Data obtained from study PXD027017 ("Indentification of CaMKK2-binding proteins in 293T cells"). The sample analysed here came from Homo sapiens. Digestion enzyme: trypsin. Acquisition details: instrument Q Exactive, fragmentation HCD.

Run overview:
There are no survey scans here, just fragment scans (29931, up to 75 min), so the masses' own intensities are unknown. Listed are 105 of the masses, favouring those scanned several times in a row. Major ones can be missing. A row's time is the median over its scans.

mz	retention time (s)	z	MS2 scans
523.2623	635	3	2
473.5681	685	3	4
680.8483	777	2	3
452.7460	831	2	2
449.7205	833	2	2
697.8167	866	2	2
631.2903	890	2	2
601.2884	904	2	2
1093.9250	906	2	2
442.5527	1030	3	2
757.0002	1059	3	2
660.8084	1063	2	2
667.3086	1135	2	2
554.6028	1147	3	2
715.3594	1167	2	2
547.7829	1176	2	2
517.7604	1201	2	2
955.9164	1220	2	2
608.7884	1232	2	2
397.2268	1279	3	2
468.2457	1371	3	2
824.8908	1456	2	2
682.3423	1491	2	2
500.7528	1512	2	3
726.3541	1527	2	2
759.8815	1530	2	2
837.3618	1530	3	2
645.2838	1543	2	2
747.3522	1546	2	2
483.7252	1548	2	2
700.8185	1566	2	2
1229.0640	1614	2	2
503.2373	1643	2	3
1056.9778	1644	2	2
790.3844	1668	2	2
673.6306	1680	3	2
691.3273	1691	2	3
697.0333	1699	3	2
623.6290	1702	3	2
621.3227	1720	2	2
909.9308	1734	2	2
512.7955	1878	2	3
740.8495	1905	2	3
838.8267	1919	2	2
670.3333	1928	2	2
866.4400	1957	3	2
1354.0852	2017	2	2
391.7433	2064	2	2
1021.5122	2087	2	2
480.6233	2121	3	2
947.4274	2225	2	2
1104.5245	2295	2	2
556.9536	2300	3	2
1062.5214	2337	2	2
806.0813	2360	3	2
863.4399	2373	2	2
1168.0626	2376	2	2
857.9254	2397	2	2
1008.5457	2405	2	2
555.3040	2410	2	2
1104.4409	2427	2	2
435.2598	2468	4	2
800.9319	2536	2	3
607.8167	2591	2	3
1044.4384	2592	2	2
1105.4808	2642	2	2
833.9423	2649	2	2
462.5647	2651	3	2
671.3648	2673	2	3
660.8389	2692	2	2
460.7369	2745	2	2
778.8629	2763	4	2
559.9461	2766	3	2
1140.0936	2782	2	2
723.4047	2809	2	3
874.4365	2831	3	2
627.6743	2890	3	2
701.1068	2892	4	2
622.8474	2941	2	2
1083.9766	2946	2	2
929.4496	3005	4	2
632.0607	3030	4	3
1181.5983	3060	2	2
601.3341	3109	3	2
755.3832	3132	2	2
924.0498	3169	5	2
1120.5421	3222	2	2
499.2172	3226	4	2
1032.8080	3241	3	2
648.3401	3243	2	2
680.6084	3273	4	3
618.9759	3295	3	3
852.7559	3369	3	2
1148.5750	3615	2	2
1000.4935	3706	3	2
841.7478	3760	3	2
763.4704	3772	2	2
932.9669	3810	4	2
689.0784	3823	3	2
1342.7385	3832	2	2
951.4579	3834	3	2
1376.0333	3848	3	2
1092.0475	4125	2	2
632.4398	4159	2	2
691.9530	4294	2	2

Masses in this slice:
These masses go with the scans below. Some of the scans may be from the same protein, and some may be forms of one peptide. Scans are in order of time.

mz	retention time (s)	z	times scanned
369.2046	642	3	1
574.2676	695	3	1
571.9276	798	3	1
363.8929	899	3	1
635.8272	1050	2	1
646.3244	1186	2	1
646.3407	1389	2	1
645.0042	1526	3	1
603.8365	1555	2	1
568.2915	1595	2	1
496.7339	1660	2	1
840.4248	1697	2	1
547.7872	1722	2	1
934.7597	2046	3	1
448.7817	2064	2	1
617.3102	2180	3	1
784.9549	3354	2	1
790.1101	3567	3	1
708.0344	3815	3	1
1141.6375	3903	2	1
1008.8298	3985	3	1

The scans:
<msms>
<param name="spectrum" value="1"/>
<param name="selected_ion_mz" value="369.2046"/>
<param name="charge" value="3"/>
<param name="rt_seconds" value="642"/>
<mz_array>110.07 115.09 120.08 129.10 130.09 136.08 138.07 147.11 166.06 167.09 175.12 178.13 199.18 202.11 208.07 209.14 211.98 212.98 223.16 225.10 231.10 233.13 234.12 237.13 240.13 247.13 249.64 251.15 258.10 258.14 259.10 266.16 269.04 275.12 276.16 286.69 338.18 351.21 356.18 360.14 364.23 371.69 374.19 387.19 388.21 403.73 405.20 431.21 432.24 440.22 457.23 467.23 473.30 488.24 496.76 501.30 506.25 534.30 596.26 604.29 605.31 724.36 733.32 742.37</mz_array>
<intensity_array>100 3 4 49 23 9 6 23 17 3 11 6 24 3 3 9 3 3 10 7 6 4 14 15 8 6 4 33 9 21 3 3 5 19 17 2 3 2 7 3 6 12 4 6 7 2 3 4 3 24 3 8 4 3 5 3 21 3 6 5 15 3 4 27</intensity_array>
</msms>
Identified fragments: y1 at 147.11 | y2 at 276.16 | y3 at 405.20 | y4 at 506.25 | y5 at 605.31 | y6 at 742.37 | y6 2+ at 371.69 | y7 2+ at 440.22 | y8 2+ at 496.76 | b3 at 364.23 | b4 at 501.30 | b4 2+ at 251.15 | b6 2+ at 351.21 | y1-H2O at 129.10 | y1-NH3 at 130.09 | y2-H2O at 258.14 | y3-H2O at 387.19 | y4-H2O at 488.24 | y6-H2O at 724.36 | y7-H2O 2+ at 431.21 | a2 at 199.18 | a4 at 473.30 | internal HV-CO at 209.14 | internal TE at 231.10 | internal HV at 237.13 | internal HH-CO at 247.13 | internal HH at 275.12 | internal HVT at 338.18 | internal TEE at 360.14 | internal HHV at 374.19 | internal LHH at 388.21 | internal HVTE at 467.23 | H immonium at 110.07
Candidates, best first:
1. LLHHVTEEK (confidence 0.99)
Source protein: Ribonuclease H2 subunit B (RNASEH2B, Q5TBB1)

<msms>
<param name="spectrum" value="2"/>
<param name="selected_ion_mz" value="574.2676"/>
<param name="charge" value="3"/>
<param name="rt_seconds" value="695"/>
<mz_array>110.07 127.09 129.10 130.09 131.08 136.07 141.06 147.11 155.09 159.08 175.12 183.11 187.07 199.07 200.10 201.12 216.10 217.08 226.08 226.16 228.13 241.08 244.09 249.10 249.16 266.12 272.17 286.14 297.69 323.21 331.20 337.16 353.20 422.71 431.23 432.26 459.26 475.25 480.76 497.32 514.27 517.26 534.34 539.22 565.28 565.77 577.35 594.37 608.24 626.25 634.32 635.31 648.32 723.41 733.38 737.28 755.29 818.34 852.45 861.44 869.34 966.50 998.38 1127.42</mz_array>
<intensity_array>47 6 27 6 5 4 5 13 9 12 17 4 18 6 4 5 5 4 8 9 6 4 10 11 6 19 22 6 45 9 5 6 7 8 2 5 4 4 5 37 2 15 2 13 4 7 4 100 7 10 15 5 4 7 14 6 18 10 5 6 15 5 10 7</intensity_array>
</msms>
Identified fragments: y1 at 175.12 | y2 at 272.17 | y4 at 497.32 | y4 2+ at 249.16 | y5 at 594.37 | y5 2+ at 297.69 | y6 at 723.41 | y7 at 852.45 | y8 at 966.50 | b2 at 266.12 | b3 at 337.16 | b5 at 539.22 | b6 at 626.25 | b7 at 755.29 | b8 at 869.34 | b9 at 998.38 | b10 at 1127.42 | y5-NH3 at 577.35 | y6-H2O 2+ at 353.20 | b2-NH3 at 249.10 | b6-H2O at 608.24 | b7-H2O at 737.28 | internal AS-CO at 131.08 | internal AS-H2O at 141.06 | internal AS at 159.08 | internal SE-H2O at 199.07 | internal QA at 200.10 | internal EN-CO at 216.10 | internal SE at 217.08 | internal EN-H2O at 226.08 | internal PK at 226.16 | internal EN at 244.09 | internal PPK at 323.21 | H immonium at 110.07
Candidates, best first:
1. HQASDSENEEPPKPR (confidence 0.99)
Source protein: Protein IWS1 homolog (IWS1, Q96ST2)
Further peaks fit a co-eluting peptide: GEVQVSDKER (2+), giving b2 at 187.07 | b3 at 286.14 | y3 at 432.26 | y5 at 634.32 | y6 at 733.38 | y7 at 861.44

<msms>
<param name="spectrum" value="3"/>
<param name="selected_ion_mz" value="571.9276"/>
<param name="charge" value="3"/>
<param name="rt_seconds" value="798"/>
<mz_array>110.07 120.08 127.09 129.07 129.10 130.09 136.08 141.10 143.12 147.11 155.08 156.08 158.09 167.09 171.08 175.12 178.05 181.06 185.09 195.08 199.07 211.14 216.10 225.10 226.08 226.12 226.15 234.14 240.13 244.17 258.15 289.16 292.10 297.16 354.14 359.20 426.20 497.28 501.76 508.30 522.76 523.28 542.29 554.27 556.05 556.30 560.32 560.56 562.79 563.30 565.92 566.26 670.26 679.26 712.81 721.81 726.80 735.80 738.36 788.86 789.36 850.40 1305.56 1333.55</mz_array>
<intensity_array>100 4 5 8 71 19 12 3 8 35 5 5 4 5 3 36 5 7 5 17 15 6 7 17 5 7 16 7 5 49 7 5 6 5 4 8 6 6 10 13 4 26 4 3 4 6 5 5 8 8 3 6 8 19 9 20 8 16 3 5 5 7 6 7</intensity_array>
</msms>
Identified fragments: y1 at 147.11 | y2 at 244.17 | y14 2+ at 788.86 | b2 at 225.10 | b3 at 354.14 | b12 2+ at 679.26 | b13 2+ at 735.80 | y1-H2O at 129.10 | y1-NH3 at 130.09 | y2-H2O at 226.15 | b4-NH3 2+ at 226.08 | b12-H2O 2+ at 670.26 | b13-H2O 2+ at 726.80 | prec-H2O 3+ at 565.92 | H immonium at 110.07 | y14 2+ iso1 at 789.36
Candidates, best first:
1. HSENETSDREDGLPK (confidence 0.90)
Source protein: Protein IWS1 homolog (IWS1, Q96ST2)

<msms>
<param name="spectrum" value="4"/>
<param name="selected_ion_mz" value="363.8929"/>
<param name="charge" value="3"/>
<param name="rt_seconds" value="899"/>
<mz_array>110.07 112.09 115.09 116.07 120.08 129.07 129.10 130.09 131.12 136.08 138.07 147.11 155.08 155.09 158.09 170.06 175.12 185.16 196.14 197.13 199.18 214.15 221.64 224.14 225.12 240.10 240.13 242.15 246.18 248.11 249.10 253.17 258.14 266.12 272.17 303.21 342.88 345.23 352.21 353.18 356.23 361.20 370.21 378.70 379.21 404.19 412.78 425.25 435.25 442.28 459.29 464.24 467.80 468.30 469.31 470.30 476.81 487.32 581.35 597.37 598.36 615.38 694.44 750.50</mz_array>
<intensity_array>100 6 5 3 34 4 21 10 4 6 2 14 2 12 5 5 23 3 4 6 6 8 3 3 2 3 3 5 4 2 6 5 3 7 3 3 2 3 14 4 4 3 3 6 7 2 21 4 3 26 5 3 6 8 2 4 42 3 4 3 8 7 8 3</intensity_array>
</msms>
Identified fragments: y1 at 175.12 | y3 at 345.23 | y4 at 442.28 | y4 2+ at 221.64 | y6 2+ at 356.23 | y7 2+ at 412.78 | y8 2+ at 476.81 | b2 at 266.12 | b3 at 379.21 | y1-NH3 at 158.09 | y4-NH3 at 425.25 | y5-NH3 at 581.35 | y6-NH3 at 694.44 | y8-NH3 2+ at 468.30 | b2-H2O at 248.11 | b2-NH3 at 249.10 | b3-H2O at 361.20 | internal PG at 155.08 | internal QI-CO at 214.15 | internal QI at 242.15 | H immonium at 110.07 | R-NH3 immonium at 112.09
Candidates, best first:
1. HQILRPGLR (confidence 0.99)
Source protein: rRNA methyltransferase 2, mitochondrial (MRM2, Q9UI43)

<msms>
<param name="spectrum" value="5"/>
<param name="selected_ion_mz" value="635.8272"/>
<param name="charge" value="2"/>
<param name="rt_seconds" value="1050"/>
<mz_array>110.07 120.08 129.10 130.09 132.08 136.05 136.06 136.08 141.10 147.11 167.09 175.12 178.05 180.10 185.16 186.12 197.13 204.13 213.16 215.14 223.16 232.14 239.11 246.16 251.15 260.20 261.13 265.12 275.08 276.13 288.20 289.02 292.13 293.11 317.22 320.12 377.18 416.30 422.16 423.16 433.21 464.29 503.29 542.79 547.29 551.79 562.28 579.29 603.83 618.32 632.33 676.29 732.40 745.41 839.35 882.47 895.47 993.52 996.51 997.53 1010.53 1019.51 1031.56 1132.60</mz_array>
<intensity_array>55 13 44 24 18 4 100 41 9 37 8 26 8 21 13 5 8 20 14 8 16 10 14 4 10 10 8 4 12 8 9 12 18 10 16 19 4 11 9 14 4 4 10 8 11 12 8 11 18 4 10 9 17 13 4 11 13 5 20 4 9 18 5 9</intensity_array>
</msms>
Identified fragments: y1 at 147.11 | y2 at 260.20 | y3 at 317.22 | y5 at 503.29 | y6 at 632.33 | y7 at 745.41 | y8 at 882.47 | y9 at 1010.53 | y10 2+ at 579.29 | b2 at 261.13 | y1-H2O at 129.10 | y1-NH3 at 130.09 | y10-CH4SO 2+ at 547.29 | b2-CH4SO at 197.13 | prec-CH4SO 2+ at 603.83 | H immonium at 110.07
Candidates, best first:
1. IM[Oxidation]QHLEGEGLK (confidence 0.99)
Source protein: Mitochondrial ribosome-associated GTPase 1 (MTG1, Q9BT17)

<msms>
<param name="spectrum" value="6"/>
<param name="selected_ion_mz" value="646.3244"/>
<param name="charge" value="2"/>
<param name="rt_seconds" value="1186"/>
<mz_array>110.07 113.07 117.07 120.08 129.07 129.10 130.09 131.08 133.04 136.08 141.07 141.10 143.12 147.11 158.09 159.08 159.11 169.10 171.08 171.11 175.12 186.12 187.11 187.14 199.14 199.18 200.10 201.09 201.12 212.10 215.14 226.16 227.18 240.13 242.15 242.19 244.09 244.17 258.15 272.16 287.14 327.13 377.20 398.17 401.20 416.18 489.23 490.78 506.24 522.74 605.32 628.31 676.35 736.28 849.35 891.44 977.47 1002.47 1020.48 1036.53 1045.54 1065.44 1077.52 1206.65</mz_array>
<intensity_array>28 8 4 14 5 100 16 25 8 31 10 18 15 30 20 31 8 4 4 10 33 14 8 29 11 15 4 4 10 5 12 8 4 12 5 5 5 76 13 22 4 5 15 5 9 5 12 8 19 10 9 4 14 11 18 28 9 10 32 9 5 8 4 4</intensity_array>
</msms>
Identified fragments: y1 at 147.11 | y3 at 377.20 | y4 at 506.24 | y5 at 605.32 | y6 at 676.35 | y8 at 891.44 | y9 at 1020.48 | b1 at 159.08 | b2 at 272.16 | b3 at 401.20 | y1-H2O at 129.10 | y1-NH3 at 130.09 | y2-H2O at 258.15 | y9-H2O at 1002.47 | a1 at 131.08 | a2 at 244.17 | internal SQA at 287.14 | internal ESQA at 416.18
Candidates, best first:
1. [Carbamidomethyl]-TLESQAVETEK (confidence 0.85)
Source protein: Notchless protein homolog 1 (NLE1, Q9NVX2)

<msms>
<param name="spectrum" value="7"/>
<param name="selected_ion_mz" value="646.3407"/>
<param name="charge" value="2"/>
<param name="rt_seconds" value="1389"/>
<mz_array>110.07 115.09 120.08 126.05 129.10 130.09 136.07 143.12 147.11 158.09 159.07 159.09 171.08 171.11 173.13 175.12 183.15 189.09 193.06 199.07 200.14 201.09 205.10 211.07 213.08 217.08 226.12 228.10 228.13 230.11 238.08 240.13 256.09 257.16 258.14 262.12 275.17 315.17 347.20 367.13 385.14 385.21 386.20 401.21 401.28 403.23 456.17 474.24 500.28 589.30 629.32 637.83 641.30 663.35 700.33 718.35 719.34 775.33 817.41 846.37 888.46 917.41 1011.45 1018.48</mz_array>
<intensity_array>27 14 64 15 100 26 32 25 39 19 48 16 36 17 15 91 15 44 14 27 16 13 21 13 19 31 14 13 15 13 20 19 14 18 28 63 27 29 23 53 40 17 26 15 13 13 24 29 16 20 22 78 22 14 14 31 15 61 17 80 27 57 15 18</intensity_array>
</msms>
Identified fragments: y1 at 175.12 | y5 at 663.35 | b4 at 500.28 | b5 at 629.32 | b8 at 1018.48 | y1-NH3 at 158.09 | y2-NH3 at 257.16 | prec-NH3 2+ at 637.83 | F immonium at 120.08
Candidates, best first:
1. RLTEEFQNVR (confidence 0.90)
Source protein: rRNA methyltransferase 2, mitochondrial (MRM2, Q9UI43)

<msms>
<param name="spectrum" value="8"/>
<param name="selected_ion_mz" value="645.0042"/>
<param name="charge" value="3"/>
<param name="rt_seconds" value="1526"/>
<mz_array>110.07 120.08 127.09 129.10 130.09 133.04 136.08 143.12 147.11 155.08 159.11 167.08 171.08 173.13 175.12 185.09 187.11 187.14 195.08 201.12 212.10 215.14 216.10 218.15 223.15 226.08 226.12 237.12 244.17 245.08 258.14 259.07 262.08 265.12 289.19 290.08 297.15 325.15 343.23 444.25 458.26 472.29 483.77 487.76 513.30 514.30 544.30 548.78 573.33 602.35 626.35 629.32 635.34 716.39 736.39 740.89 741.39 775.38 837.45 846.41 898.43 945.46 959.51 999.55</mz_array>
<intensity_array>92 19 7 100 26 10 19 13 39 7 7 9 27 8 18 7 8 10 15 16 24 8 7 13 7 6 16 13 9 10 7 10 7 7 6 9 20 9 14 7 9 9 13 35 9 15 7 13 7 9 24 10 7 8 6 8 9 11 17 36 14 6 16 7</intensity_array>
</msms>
Identified fragments: y1 at 147.11 | y2 at 218.15 | y3 at 289.19 | y5 at 514.30 | y7 at 775.38 | y8 at 846.41 | y9 at 959.51 | y10 2+ at 548.78 | y14 2+ at 740.89 | b3 at 226.08 | b4 at 325.15 | b9 at 837.45 | b10 2+ at 487.76 | b11 2+ at 544.30 | y1-H2O at 129.10 | y1-NH3 at 130.09 | y2-NH3 at 201.12 | a4 at 297.15 | H immonium at 110.07 | C(cam) immonium at 133.04 | y14 2+ iso1 at 741.39
Candidates, best first:
1. AN[Ammonia-loss]GVKPSTVHIAC[Carbamidomethyl]TPQAAK (confidence 0.70)
Source protein: E3 ubiquitin-protein ligase pellino homolog 1 (PELI1, Q96FA3), if the peptide is right

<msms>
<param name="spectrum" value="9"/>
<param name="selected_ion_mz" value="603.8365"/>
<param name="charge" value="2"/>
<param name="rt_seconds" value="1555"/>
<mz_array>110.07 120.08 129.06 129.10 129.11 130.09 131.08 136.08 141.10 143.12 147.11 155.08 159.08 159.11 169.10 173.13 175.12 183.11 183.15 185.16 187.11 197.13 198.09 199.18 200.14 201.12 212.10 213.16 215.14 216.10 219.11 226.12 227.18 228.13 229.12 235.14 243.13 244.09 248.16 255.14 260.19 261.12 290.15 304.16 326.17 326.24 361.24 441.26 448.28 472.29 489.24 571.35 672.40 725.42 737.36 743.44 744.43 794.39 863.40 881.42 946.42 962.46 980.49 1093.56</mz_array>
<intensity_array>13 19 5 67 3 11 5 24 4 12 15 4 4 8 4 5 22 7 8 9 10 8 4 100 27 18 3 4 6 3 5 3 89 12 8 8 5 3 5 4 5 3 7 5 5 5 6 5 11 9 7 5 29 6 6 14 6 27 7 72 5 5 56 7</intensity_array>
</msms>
Identified fragments: y1 at 147.11 | y2 at 260.19 | y3 at 361.24 | y4 at 448.28 | y7 at 737.36 | y8 at 794.39 | y9 at 881.42 | y10 at 980.49 | y11 at 1093.56 | b2 at 227.18 | b3 at 326.24 | y1-H2O at 129.10 | y1-NH3 at 130.09 | y9-H2O at 863.40 | y10-H2O at 962.46 | a2 at 199.18 | internal VS-CO at 159.11 | internal VS-H2O at 169.10 | internal LV-CO at 185.16 | internal VS at 187.11 | internal TL-H2O at 197.13 | internal LV at 213.16 | internal TL at 215.14
Candidates, best first:
1. LLVSGSSDSTLK (confidence 0.90)
Source protein: Notchless protein homolog 1 (NLE1, Q9NVX2)

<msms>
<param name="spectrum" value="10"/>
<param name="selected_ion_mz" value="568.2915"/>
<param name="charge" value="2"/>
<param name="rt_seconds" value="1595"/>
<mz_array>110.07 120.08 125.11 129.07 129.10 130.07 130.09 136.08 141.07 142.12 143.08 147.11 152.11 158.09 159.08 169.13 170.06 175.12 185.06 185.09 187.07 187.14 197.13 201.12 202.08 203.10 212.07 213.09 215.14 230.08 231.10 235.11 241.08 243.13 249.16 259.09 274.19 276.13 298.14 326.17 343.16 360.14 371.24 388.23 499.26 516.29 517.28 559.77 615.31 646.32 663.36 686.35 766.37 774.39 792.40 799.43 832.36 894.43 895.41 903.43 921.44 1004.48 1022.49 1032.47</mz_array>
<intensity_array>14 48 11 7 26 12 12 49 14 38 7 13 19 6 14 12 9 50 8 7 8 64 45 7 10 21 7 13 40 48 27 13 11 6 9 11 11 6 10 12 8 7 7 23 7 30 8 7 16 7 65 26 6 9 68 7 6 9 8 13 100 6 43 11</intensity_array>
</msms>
Identified fragments: y1 at 175.12 | y2 at 274.19 | y3 at 388.23 | y4 at 516.29 | y5 at 663.36 | y6 at 792.40 | y7 at 921.44 | y8 at 1022.49 | b2 at 215.14 | y1-NH3 at 158.09 | y4-NH3 at 499.26 | y5-NH3 at 646.32 | y6-H2O at 774.39 | y7-H2O at 903.43 | y8-H2O at 1004.48 | b2-H2O at 197.13 | b3-H2O at 326.17 | a2 at 187.14 | prec-NH3 2+ at 559.77 | internal TE-CO at 203.10 | internal TE-H2O at 213.09 | internal TE at 231.10 | internal EE-H2O at 241.08 | internal EE at 259.09 | internal FQ at 276.13 | internal TEE at 360.14 | F immonium at 120.08
Candidates, best first:
1. LTEEFQNVR (confidence 0.99)
Source protein: rRNA methyltransferase 2, mitochondrial (MRM2, Q9UI43)

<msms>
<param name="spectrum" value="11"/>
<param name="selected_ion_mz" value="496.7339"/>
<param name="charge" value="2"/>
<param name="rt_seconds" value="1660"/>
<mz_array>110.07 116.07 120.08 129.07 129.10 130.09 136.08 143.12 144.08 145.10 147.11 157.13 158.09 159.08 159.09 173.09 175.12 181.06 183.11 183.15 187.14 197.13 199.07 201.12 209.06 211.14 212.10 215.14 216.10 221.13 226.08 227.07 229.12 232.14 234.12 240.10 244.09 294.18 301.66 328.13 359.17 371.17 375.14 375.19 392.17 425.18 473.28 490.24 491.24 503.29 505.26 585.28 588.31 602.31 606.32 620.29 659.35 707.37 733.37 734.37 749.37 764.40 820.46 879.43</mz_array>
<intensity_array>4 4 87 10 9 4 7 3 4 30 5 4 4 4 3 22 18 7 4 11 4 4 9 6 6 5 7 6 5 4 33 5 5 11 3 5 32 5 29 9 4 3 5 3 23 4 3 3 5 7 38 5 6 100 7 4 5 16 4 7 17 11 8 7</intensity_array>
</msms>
Identified fragments: y1 at 175.12 | y2 at 232.14 | y3 at 392.17 | y5 at 602.31 | y5 2+ at 301.66 | y6 at 749.37 | y6 2+ at 375.19 | b2 at 244.09 | y1-NH3 at 158.09 | y3-NH3 at 375.14 | y5-NH3 at 585.28 | b2-H2O at 226.08 | b2-NH3 at 227.07 | a2 at 216.10 | internal PL-CO at 183.15 | internal PL at 211.14 | internal NFP at 359.17 | internal PLC[Carbamidomethyl] at 371.17 | F immonium at 120.08
Candidates, best first:
1. ENFPLC[Carbamidomethyl]GR (confidence 0.99)
Source protein: Mitochondrial ribosome-associated GTPase 1 (MTG1, Q9BT17)

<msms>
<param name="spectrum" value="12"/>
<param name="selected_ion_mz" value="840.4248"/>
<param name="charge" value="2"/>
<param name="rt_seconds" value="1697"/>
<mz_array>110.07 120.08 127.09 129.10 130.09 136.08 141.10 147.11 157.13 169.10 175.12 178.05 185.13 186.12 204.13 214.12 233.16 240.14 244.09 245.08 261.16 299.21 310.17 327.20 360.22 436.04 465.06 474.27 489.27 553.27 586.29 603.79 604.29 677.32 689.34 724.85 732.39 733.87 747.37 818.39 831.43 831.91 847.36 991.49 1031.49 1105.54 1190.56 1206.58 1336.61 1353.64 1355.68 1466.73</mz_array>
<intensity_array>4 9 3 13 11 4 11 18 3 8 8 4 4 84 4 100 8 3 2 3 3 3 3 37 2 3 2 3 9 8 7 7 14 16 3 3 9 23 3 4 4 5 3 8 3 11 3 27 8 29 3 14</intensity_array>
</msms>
Identified fragments: y1 at 147.11 | y3 at 360.22 | y4 at 489.27 | y5 at 604.29 | y6 at 732.39 | y8 at 991.49 | y9 at 1105.54 | y9 2+ at 553.27 | y10 at 1206.58 | y10 2+ at 603.79 | y11 at 1353.64 | y11 2+ at 677.32 | y12 at 1466.73 | y12 2+ at 733.87 | b2 at 214.12 | b3 at 327.20 | b4 at 474.27 | y1-H2O at 129.10 | y1-NH3 at 130.09 | y5-H2O at 586.29 | y11-NH3 at 1336.61 | y12-H2O 2+ at 724.85 | b3-NH3 at 310.17 | a2 at 186.12 | a3 at 299.21 | prec-H2O 2+ at 831.43 | prec-NH3 2+ at 831.91 | internal IF-CO at 233.16 | internal EN at 244.09 | internal DE at 245.08 | internal IF at 261.16 | F immonium at 120.08
Candidates, best first:
1. NVIFTNC[Carbamidomethyl]VKDENVK (confidence 0.99)
Source protein: Mitochondrial ribosome-associated GTPase 1 (MTG1, Q9BT17)

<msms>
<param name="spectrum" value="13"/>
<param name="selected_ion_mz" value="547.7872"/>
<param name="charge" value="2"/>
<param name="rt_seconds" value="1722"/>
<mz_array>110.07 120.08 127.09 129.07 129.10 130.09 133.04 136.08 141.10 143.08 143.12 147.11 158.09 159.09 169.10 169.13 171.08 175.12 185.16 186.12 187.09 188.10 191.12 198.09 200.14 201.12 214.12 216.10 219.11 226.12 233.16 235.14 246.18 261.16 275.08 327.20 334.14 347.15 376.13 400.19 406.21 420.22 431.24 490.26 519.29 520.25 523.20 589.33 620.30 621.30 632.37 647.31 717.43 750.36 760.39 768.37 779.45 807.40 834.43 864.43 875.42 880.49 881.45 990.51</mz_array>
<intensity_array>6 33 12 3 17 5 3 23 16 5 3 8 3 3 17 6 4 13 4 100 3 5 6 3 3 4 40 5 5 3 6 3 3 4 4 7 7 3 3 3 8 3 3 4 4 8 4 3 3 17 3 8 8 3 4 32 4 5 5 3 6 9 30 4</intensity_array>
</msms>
Relative to scan 12, this peptide measures about 585.28 Da lighter. Shared peaks include that scan's b2, b3 and y1. Shifted by that mass: that scan's y8 to 406.21 (y3 here), y9 to 520.25 (y4 here), y10 to 621.30 (y5 here), y11 to 768.37 (y6 here), y12 to 881.45 (y7 here).
Identified fragments: y1 at 147.11 | y2 at 246.18 | y3 at 406.21 | y4 at 520.25 | y5 at 621.30 | y6 at 768.37 | y7 at 881.45 | b2 at 214.12 | b3 at 327.20 | y1-H2O at 129.10 | y1-NH3 at 130.09 | y6-H2O at 750.36 | y7-NH3 at 864.43 | a2 at 186.12 | internal TN-CO at 188.10 | internal TN-H2O at 198.09 | internal TN at 216.10 | internal IF-CO at 233.16 | internal IF at 261.16 | internal NC[Carbamidomethyl] at 275.08 | internal TNC[Carbamidomethyl] at 376.13 | internal FTNC[Carbamidomethyl] at 523.20 | F immonium at 120.08 | C(cam) immonium at 133.04
Candidates, best first:
1. NVIFTNC[Carbamidomethyl]VK (confidence 0.99)
Source protein: Mitochondrial ribosome-associated GTPase 1 (MTG1, Q9BT17)
Further peaks fit a co-eluting peptide: FADLSEAANR (2+), giving y1 at 175.12 | b2 at 219.11 | b3 at 334.14 | y4 at 431.24 | y6 at 647.31 | y7 at 760.39 | y8 at 875.42

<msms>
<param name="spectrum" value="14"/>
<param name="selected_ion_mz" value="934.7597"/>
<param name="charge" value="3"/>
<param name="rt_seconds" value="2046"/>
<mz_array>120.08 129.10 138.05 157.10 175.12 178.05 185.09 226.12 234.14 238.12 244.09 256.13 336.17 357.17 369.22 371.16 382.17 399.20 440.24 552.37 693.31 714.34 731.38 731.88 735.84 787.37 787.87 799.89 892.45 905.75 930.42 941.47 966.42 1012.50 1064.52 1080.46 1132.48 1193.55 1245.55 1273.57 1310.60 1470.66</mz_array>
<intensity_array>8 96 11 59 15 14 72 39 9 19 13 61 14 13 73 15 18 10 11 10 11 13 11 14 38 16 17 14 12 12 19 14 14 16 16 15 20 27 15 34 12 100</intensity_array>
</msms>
Identified fragments: y1 at 175.12 | y3 at 369.22 | y6 at 714.34 | y8 at 930.42 | y10 at 1132.48 | y11 at 1245.55 | y13 at 1470.66 | y13 2+ at 735.84 | y14 2+ at 799.89 | y19 2+ at 1064.52 | y23 2+ at 1273.57 | b2 at 185.09 | b3 at 256.13 | b3-H2O at 238.12 | a2 at 157.10 | internal PQ at 226.12 | internal PASD at 371.16
Candidates, best first:
1. SPASDSETEDALKPQISDSESEEPPR at M+1 (confidence 0.90)
Source protein: Protein IWS1 homolog (IWS1, Q96ST2)

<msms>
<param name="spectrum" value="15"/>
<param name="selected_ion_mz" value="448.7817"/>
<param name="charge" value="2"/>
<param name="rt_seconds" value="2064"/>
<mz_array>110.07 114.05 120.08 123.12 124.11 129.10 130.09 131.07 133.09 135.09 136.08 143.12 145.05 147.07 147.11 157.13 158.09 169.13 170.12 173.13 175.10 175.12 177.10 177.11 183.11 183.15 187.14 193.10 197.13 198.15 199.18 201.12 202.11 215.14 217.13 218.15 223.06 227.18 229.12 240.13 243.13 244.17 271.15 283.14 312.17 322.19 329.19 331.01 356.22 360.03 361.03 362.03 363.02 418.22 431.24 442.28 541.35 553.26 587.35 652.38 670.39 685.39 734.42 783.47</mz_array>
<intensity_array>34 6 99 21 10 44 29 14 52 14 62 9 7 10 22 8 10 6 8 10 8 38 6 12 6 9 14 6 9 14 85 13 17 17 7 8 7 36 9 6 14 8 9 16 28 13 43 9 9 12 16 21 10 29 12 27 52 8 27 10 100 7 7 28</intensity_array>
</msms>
Identified fragments: y1 at 175.12 | y3 at 329.19 | y4 at 442.28 | y5 at 541.35 | y6 at 670.39 | y7 at 783.47 | b2 at 227.18 | b3 at 356.22 | y1-NH3 at 158.09 | y3-NH3 at 312.17 | y6-H2O at 652.38 | a2 at 199.18
Candidates, best first:
1. ILEVLPGR (confidence 0.99)
Source protein: rRNA methyltransferase 2, mitochondrial (MRM2, Q9UI43)

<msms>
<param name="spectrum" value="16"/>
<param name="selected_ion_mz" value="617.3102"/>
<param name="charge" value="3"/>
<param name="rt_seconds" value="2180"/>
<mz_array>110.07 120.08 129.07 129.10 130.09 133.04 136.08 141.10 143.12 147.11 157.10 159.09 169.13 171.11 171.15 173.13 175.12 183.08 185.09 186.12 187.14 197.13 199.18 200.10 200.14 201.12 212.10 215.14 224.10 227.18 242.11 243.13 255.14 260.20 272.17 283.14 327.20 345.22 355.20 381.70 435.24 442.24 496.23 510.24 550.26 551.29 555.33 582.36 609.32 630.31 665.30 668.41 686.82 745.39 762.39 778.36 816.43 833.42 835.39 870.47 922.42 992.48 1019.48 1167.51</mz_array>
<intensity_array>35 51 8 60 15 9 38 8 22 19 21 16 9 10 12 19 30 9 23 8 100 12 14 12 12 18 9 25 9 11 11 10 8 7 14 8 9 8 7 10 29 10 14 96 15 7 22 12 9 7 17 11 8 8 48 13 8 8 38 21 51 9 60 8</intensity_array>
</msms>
Identified fragments: y1 at 175.12 | y5 at 551.29 | y7 at 762.39 | y7 2+ at 381.70 | y8 at 833.42 | b4 at 442.24 | b5 at 555.33 | b6 at 668.41 | b8 at 870.47 | F immonium at 120.08
Candidates, best first:
1. RADVILSDM[Oxidation]APNATGFR (confidence 0.99)
Source protein: rRNA methyltransferase 2, mitochondrial (MRM2, Q9UI43)

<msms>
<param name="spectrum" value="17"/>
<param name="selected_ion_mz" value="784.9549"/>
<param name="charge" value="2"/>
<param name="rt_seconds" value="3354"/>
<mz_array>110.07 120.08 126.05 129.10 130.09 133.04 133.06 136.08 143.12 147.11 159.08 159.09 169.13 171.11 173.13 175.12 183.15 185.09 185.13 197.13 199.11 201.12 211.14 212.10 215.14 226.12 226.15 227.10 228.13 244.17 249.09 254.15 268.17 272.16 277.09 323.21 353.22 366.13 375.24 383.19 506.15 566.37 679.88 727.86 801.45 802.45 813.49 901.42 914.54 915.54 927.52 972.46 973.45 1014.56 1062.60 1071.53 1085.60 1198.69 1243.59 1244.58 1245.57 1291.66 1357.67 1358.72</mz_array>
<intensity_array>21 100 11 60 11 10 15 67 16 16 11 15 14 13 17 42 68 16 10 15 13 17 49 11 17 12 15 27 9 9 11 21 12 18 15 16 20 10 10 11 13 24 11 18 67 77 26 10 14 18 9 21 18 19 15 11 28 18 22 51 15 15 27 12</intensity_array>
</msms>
Identified fragments: y1 at 175.12 | y3 at 375.24 | y8 at 802.45
Candidates, best first:
1. KTPPVRSTAPASLSR at M+1 (confidence 0.40)
Source protein: Nuclear pore complex protein Nup214 (NUP214, P35658), if the peptide is right

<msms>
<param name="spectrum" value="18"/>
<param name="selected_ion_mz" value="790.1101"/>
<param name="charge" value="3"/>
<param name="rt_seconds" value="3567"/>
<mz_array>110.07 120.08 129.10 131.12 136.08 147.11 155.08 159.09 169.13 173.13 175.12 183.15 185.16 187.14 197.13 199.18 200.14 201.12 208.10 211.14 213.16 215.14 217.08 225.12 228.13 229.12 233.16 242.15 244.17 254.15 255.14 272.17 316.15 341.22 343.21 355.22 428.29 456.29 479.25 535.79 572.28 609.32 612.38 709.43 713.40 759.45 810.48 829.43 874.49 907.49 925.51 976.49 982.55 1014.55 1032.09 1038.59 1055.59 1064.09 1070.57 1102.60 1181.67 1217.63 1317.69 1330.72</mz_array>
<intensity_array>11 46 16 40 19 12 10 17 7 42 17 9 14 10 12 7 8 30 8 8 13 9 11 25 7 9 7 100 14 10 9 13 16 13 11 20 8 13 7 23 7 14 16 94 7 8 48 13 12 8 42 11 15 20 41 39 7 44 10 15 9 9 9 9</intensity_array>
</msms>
Identified fragments: y1 at 175.12 | y2 at 272.17 | y3 at 343.21 | y4 at 456.29 | y6 at 612.38 | y7 at 709.43 | y7 2+ at 355.22 | y8 at 810.48 | y9 at 925.51 | y10 at 1038.59 | y18 2+ at 1014.55 | y19 2+ at 1064.09 | b2 at 242.15 | b3 at 341.22 | b6 at 713.40 | b9 at 1070.57 | b9 2+ at 535.79 | b10 at 1217.63 | b10 2+ at 609.32 | b11 at 1330.72 | y2-NH3 at 255.14 | y18-CH4SO 2+ at 982.55 | y19-CH4SO 2+ at 1032.09 | b2-NH3 at 225.12 | internal PG at 155.08 | internal PL-CO at 183.15 | internal VL-CO at 185.16 | internal QV-CO at 200.14 | internal LD-CO at 201.12 | internal PL at 211.14 | internal VL at 213.16 | internal SE at 217.08 | internal QV at 228.13 | internal LD at 229.12 | internal PGV at 254.15 | internal VSE at 316.15 | F immonium at 120.08
Candidates, best first:
1. IQVSERPLM[Oxidation]FLLDTPGVLAPR (confidence 0.99)
Source protein: Mitochondrial ribosome-associated GTPase 1 (MTG1, Q9BT17)

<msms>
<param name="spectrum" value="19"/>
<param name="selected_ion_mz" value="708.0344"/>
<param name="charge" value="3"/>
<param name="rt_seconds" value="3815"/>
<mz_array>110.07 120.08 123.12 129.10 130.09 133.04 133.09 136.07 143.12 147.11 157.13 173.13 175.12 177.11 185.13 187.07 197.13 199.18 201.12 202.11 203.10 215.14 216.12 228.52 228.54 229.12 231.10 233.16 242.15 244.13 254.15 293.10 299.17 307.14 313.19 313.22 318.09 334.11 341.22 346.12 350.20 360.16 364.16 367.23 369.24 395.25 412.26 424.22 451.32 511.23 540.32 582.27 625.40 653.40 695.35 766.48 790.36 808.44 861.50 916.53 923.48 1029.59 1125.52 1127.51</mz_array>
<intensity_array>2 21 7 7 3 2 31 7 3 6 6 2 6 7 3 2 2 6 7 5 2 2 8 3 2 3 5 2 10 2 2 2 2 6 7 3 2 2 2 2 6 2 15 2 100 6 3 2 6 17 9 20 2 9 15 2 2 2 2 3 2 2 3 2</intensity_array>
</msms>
Identified fragments: y1 at 147.11 | y2 at 307.14 | y3 at 364.16 | y4 at 511.23 | y5 at 582.27 | y6 at 695.35 | y7 at 808.44 | y10 at 1125.52 | b3 at 242.15 | b4 at 341.22 | b6 at 540.32 | b7 at 653.40 | b8 at 766.48 | y1-H2O at 129.10 | y1-NH3 at 130.09 | a4 at 313.22 | a7 at 625.40 | internal VQA at 299.17 | internal QAI at 313.19 | internal DSD at 318.09 | internal TED at 346.12 | internal IVQA at 412.26 | F immonium at 120.08 | C(cam) immonium at 133.04
Candidates, best first:
1. AGIVQAIITEDSDLLAFGC[Carbamidomethyl]K at M+1 (confidence 0.99)
Source protein: Exonuclease 1 (EXO1, Q9UQ84)

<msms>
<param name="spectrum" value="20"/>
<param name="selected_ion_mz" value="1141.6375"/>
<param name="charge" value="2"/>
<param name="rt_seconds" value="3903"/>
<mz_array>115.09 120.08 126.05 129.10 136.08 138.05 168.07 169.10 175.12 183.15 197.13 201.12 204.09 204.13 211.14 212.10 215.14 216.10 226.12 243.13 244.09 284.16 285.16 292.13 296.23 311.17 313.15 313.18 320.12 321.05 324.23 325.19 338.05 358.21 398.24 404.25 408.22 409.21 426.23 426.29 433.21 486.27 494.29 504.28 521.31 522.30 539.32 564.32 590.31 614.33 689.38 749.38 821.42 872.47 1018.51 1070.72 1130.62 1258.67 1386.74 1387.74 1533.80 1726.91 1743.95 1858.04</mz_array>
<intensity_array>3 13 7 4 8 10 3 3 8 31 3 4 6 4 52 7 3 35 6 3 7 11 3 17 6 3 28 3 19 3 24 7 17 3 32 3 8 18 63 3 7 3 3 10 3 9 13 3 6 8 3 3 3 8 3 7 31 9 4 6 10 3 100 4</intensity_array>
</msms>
Identified fragments: y1 at 175.12 | y4 at 564.32 | y6 at 821.42 | y9 at 1130.62 | y10 at 1258.67 | y11 at 1386.74 | y12 at 1533.80 | y14 at 1743.95 | y14 2+ at 872.47 | b2 at 216.10 | b3 at 313.15 | b4 at 426.23 | b5 at 539.32 | y14-NH3 at 1726.91 | b4-H2O at 408.22 | b4-NH3 at 409.21 | b5-H2O at 521.31 | b5-NH3 at 522.30 | a3 at 285.16 | a4 at 398.24 | internal PL-CO at 183.15 | internal PL at 211.14 | internal NP at 212.10 | internal EI-CO at 215.14 | internal QP at 226.12 | internal EI at 243.13 | internal PLI at 324.23 | internal NPL at 325.19 | internal PLF at 358.21 | internal PLFQ at 486.27 | internal PLFQQ at 614.33 | F immonium at 120.08 | y11 iso1 at 1387.74
Candidates, best first:
1. TNPLIPLFQQPLVQEIFER (confidence 0.99)
Source protein: TBC1 domain family member 22B (TBC1D22B, Q9NU19)

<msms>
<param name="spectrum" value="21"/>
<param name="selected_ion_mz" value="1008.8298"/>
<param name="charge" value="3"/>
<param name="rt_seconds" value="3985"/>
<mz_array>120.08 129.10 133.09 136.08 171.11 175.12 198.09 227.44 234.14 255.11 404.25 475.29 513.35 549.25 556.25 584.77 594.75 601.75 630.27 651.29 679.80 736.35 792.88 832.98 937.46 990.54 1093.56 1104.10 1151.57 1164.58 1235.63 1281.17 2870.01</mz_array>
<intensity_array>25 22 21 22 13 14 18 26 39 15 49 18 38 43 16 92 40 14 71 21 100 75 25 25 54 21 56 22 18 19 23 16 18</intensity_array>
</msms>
Identified fragments: -
Candidates, best first: unidentified

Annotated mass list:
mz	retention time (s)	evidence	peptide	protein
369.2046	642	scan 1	LLHHVTEEK	RNASEH2B
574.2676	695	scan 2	HQASDSENEEPPKPR	IWS1
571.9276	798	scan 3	HSENETSDREDGLPK	IWS1
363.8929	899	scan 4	HQILRPGLR	MRM2
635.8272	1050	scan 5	IM[Oxidation]QHLEGEGLK	MTG1
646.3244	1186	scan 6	[Carbamidomethyl]-TLESQAVETEK	NLE1
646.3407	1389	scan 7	RLTEEFQNVR	MRM2
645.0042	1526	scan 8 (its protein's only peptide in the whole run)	AN[Ammonia-loss]GVKPSTVHIAC[Carbamidomethyl]TPQAAK (uncertain)	PELI1, if the peptide is right (rests on one peptide)
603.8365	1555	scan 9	LLVSGSSDSTLK	NLE1
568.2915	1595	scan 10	LTEEFQNVR	MRM2
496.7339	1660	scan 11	ENFPLC[Carbamidomethyl]GR	MTG1
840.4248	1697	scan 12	NVIFTNC[Carbamidomethyl]VKDENVK	MTG1
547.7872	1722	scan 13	NVIFTNC[Carbamidomethyl]VK	MTG1
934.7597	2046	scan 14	SPASDSETEDALKPQISDSESEEPPR at M+1	IWS1
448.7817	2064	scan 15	ILEVLPGR	MRM2
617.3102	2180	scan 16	RADVILSDM[Oxidation]APNATGFR	MRM2
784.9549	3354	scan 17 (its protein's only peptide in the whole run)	KTPPVRSTAPASLSR at M+1 (only a guess)	NUP214, if the peptide is right (rests on one peptide)
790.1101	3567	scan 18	IQVSERPLM[Oxidation]FLLDTPGVLAPR	MTG1
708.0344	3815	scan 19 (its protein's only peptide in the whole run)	AGIVQAIITEDSDLLAFGC[Carbamidomethyl]K at M+1	EXO1 (rests on one peptide)
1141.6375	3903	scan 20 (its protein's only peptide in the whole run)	TNPLIPLFQQPLVQEIFER	TBC1D22B (rests on one peptide)
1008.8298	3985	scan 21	unknown	-

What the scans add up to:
- Scans 2, 3 and 14: 3 peptides of Protein IWS1 homolog (IWS1, Q96ST2). These scans cover residues 48-62 and 167-207 of its 819 residues.
- Scans 4, 7, 10, 15 and 16: 5 peptides of rRNA methyltransferase 2, mitochondrial (MRM2, Q9UI43). These scans cover residues 67-75, 139-163 and 207-216 of its 246 residues.
- Scans 5, 11, 12, 13 and 18: 5 peptides of Mitochondrial ribosome-associated GTPase 1 (MTG1, Q9BT17). These scans cover residues 18-25, 96-120 and 190-210 of its 334 residues.
- Scans 6 and 9: 2 peptides of Notchless protein homolog 1 (NLE1, Q9NVX2). These scans cover residues 76-86 and 428-439 of its 485 residues.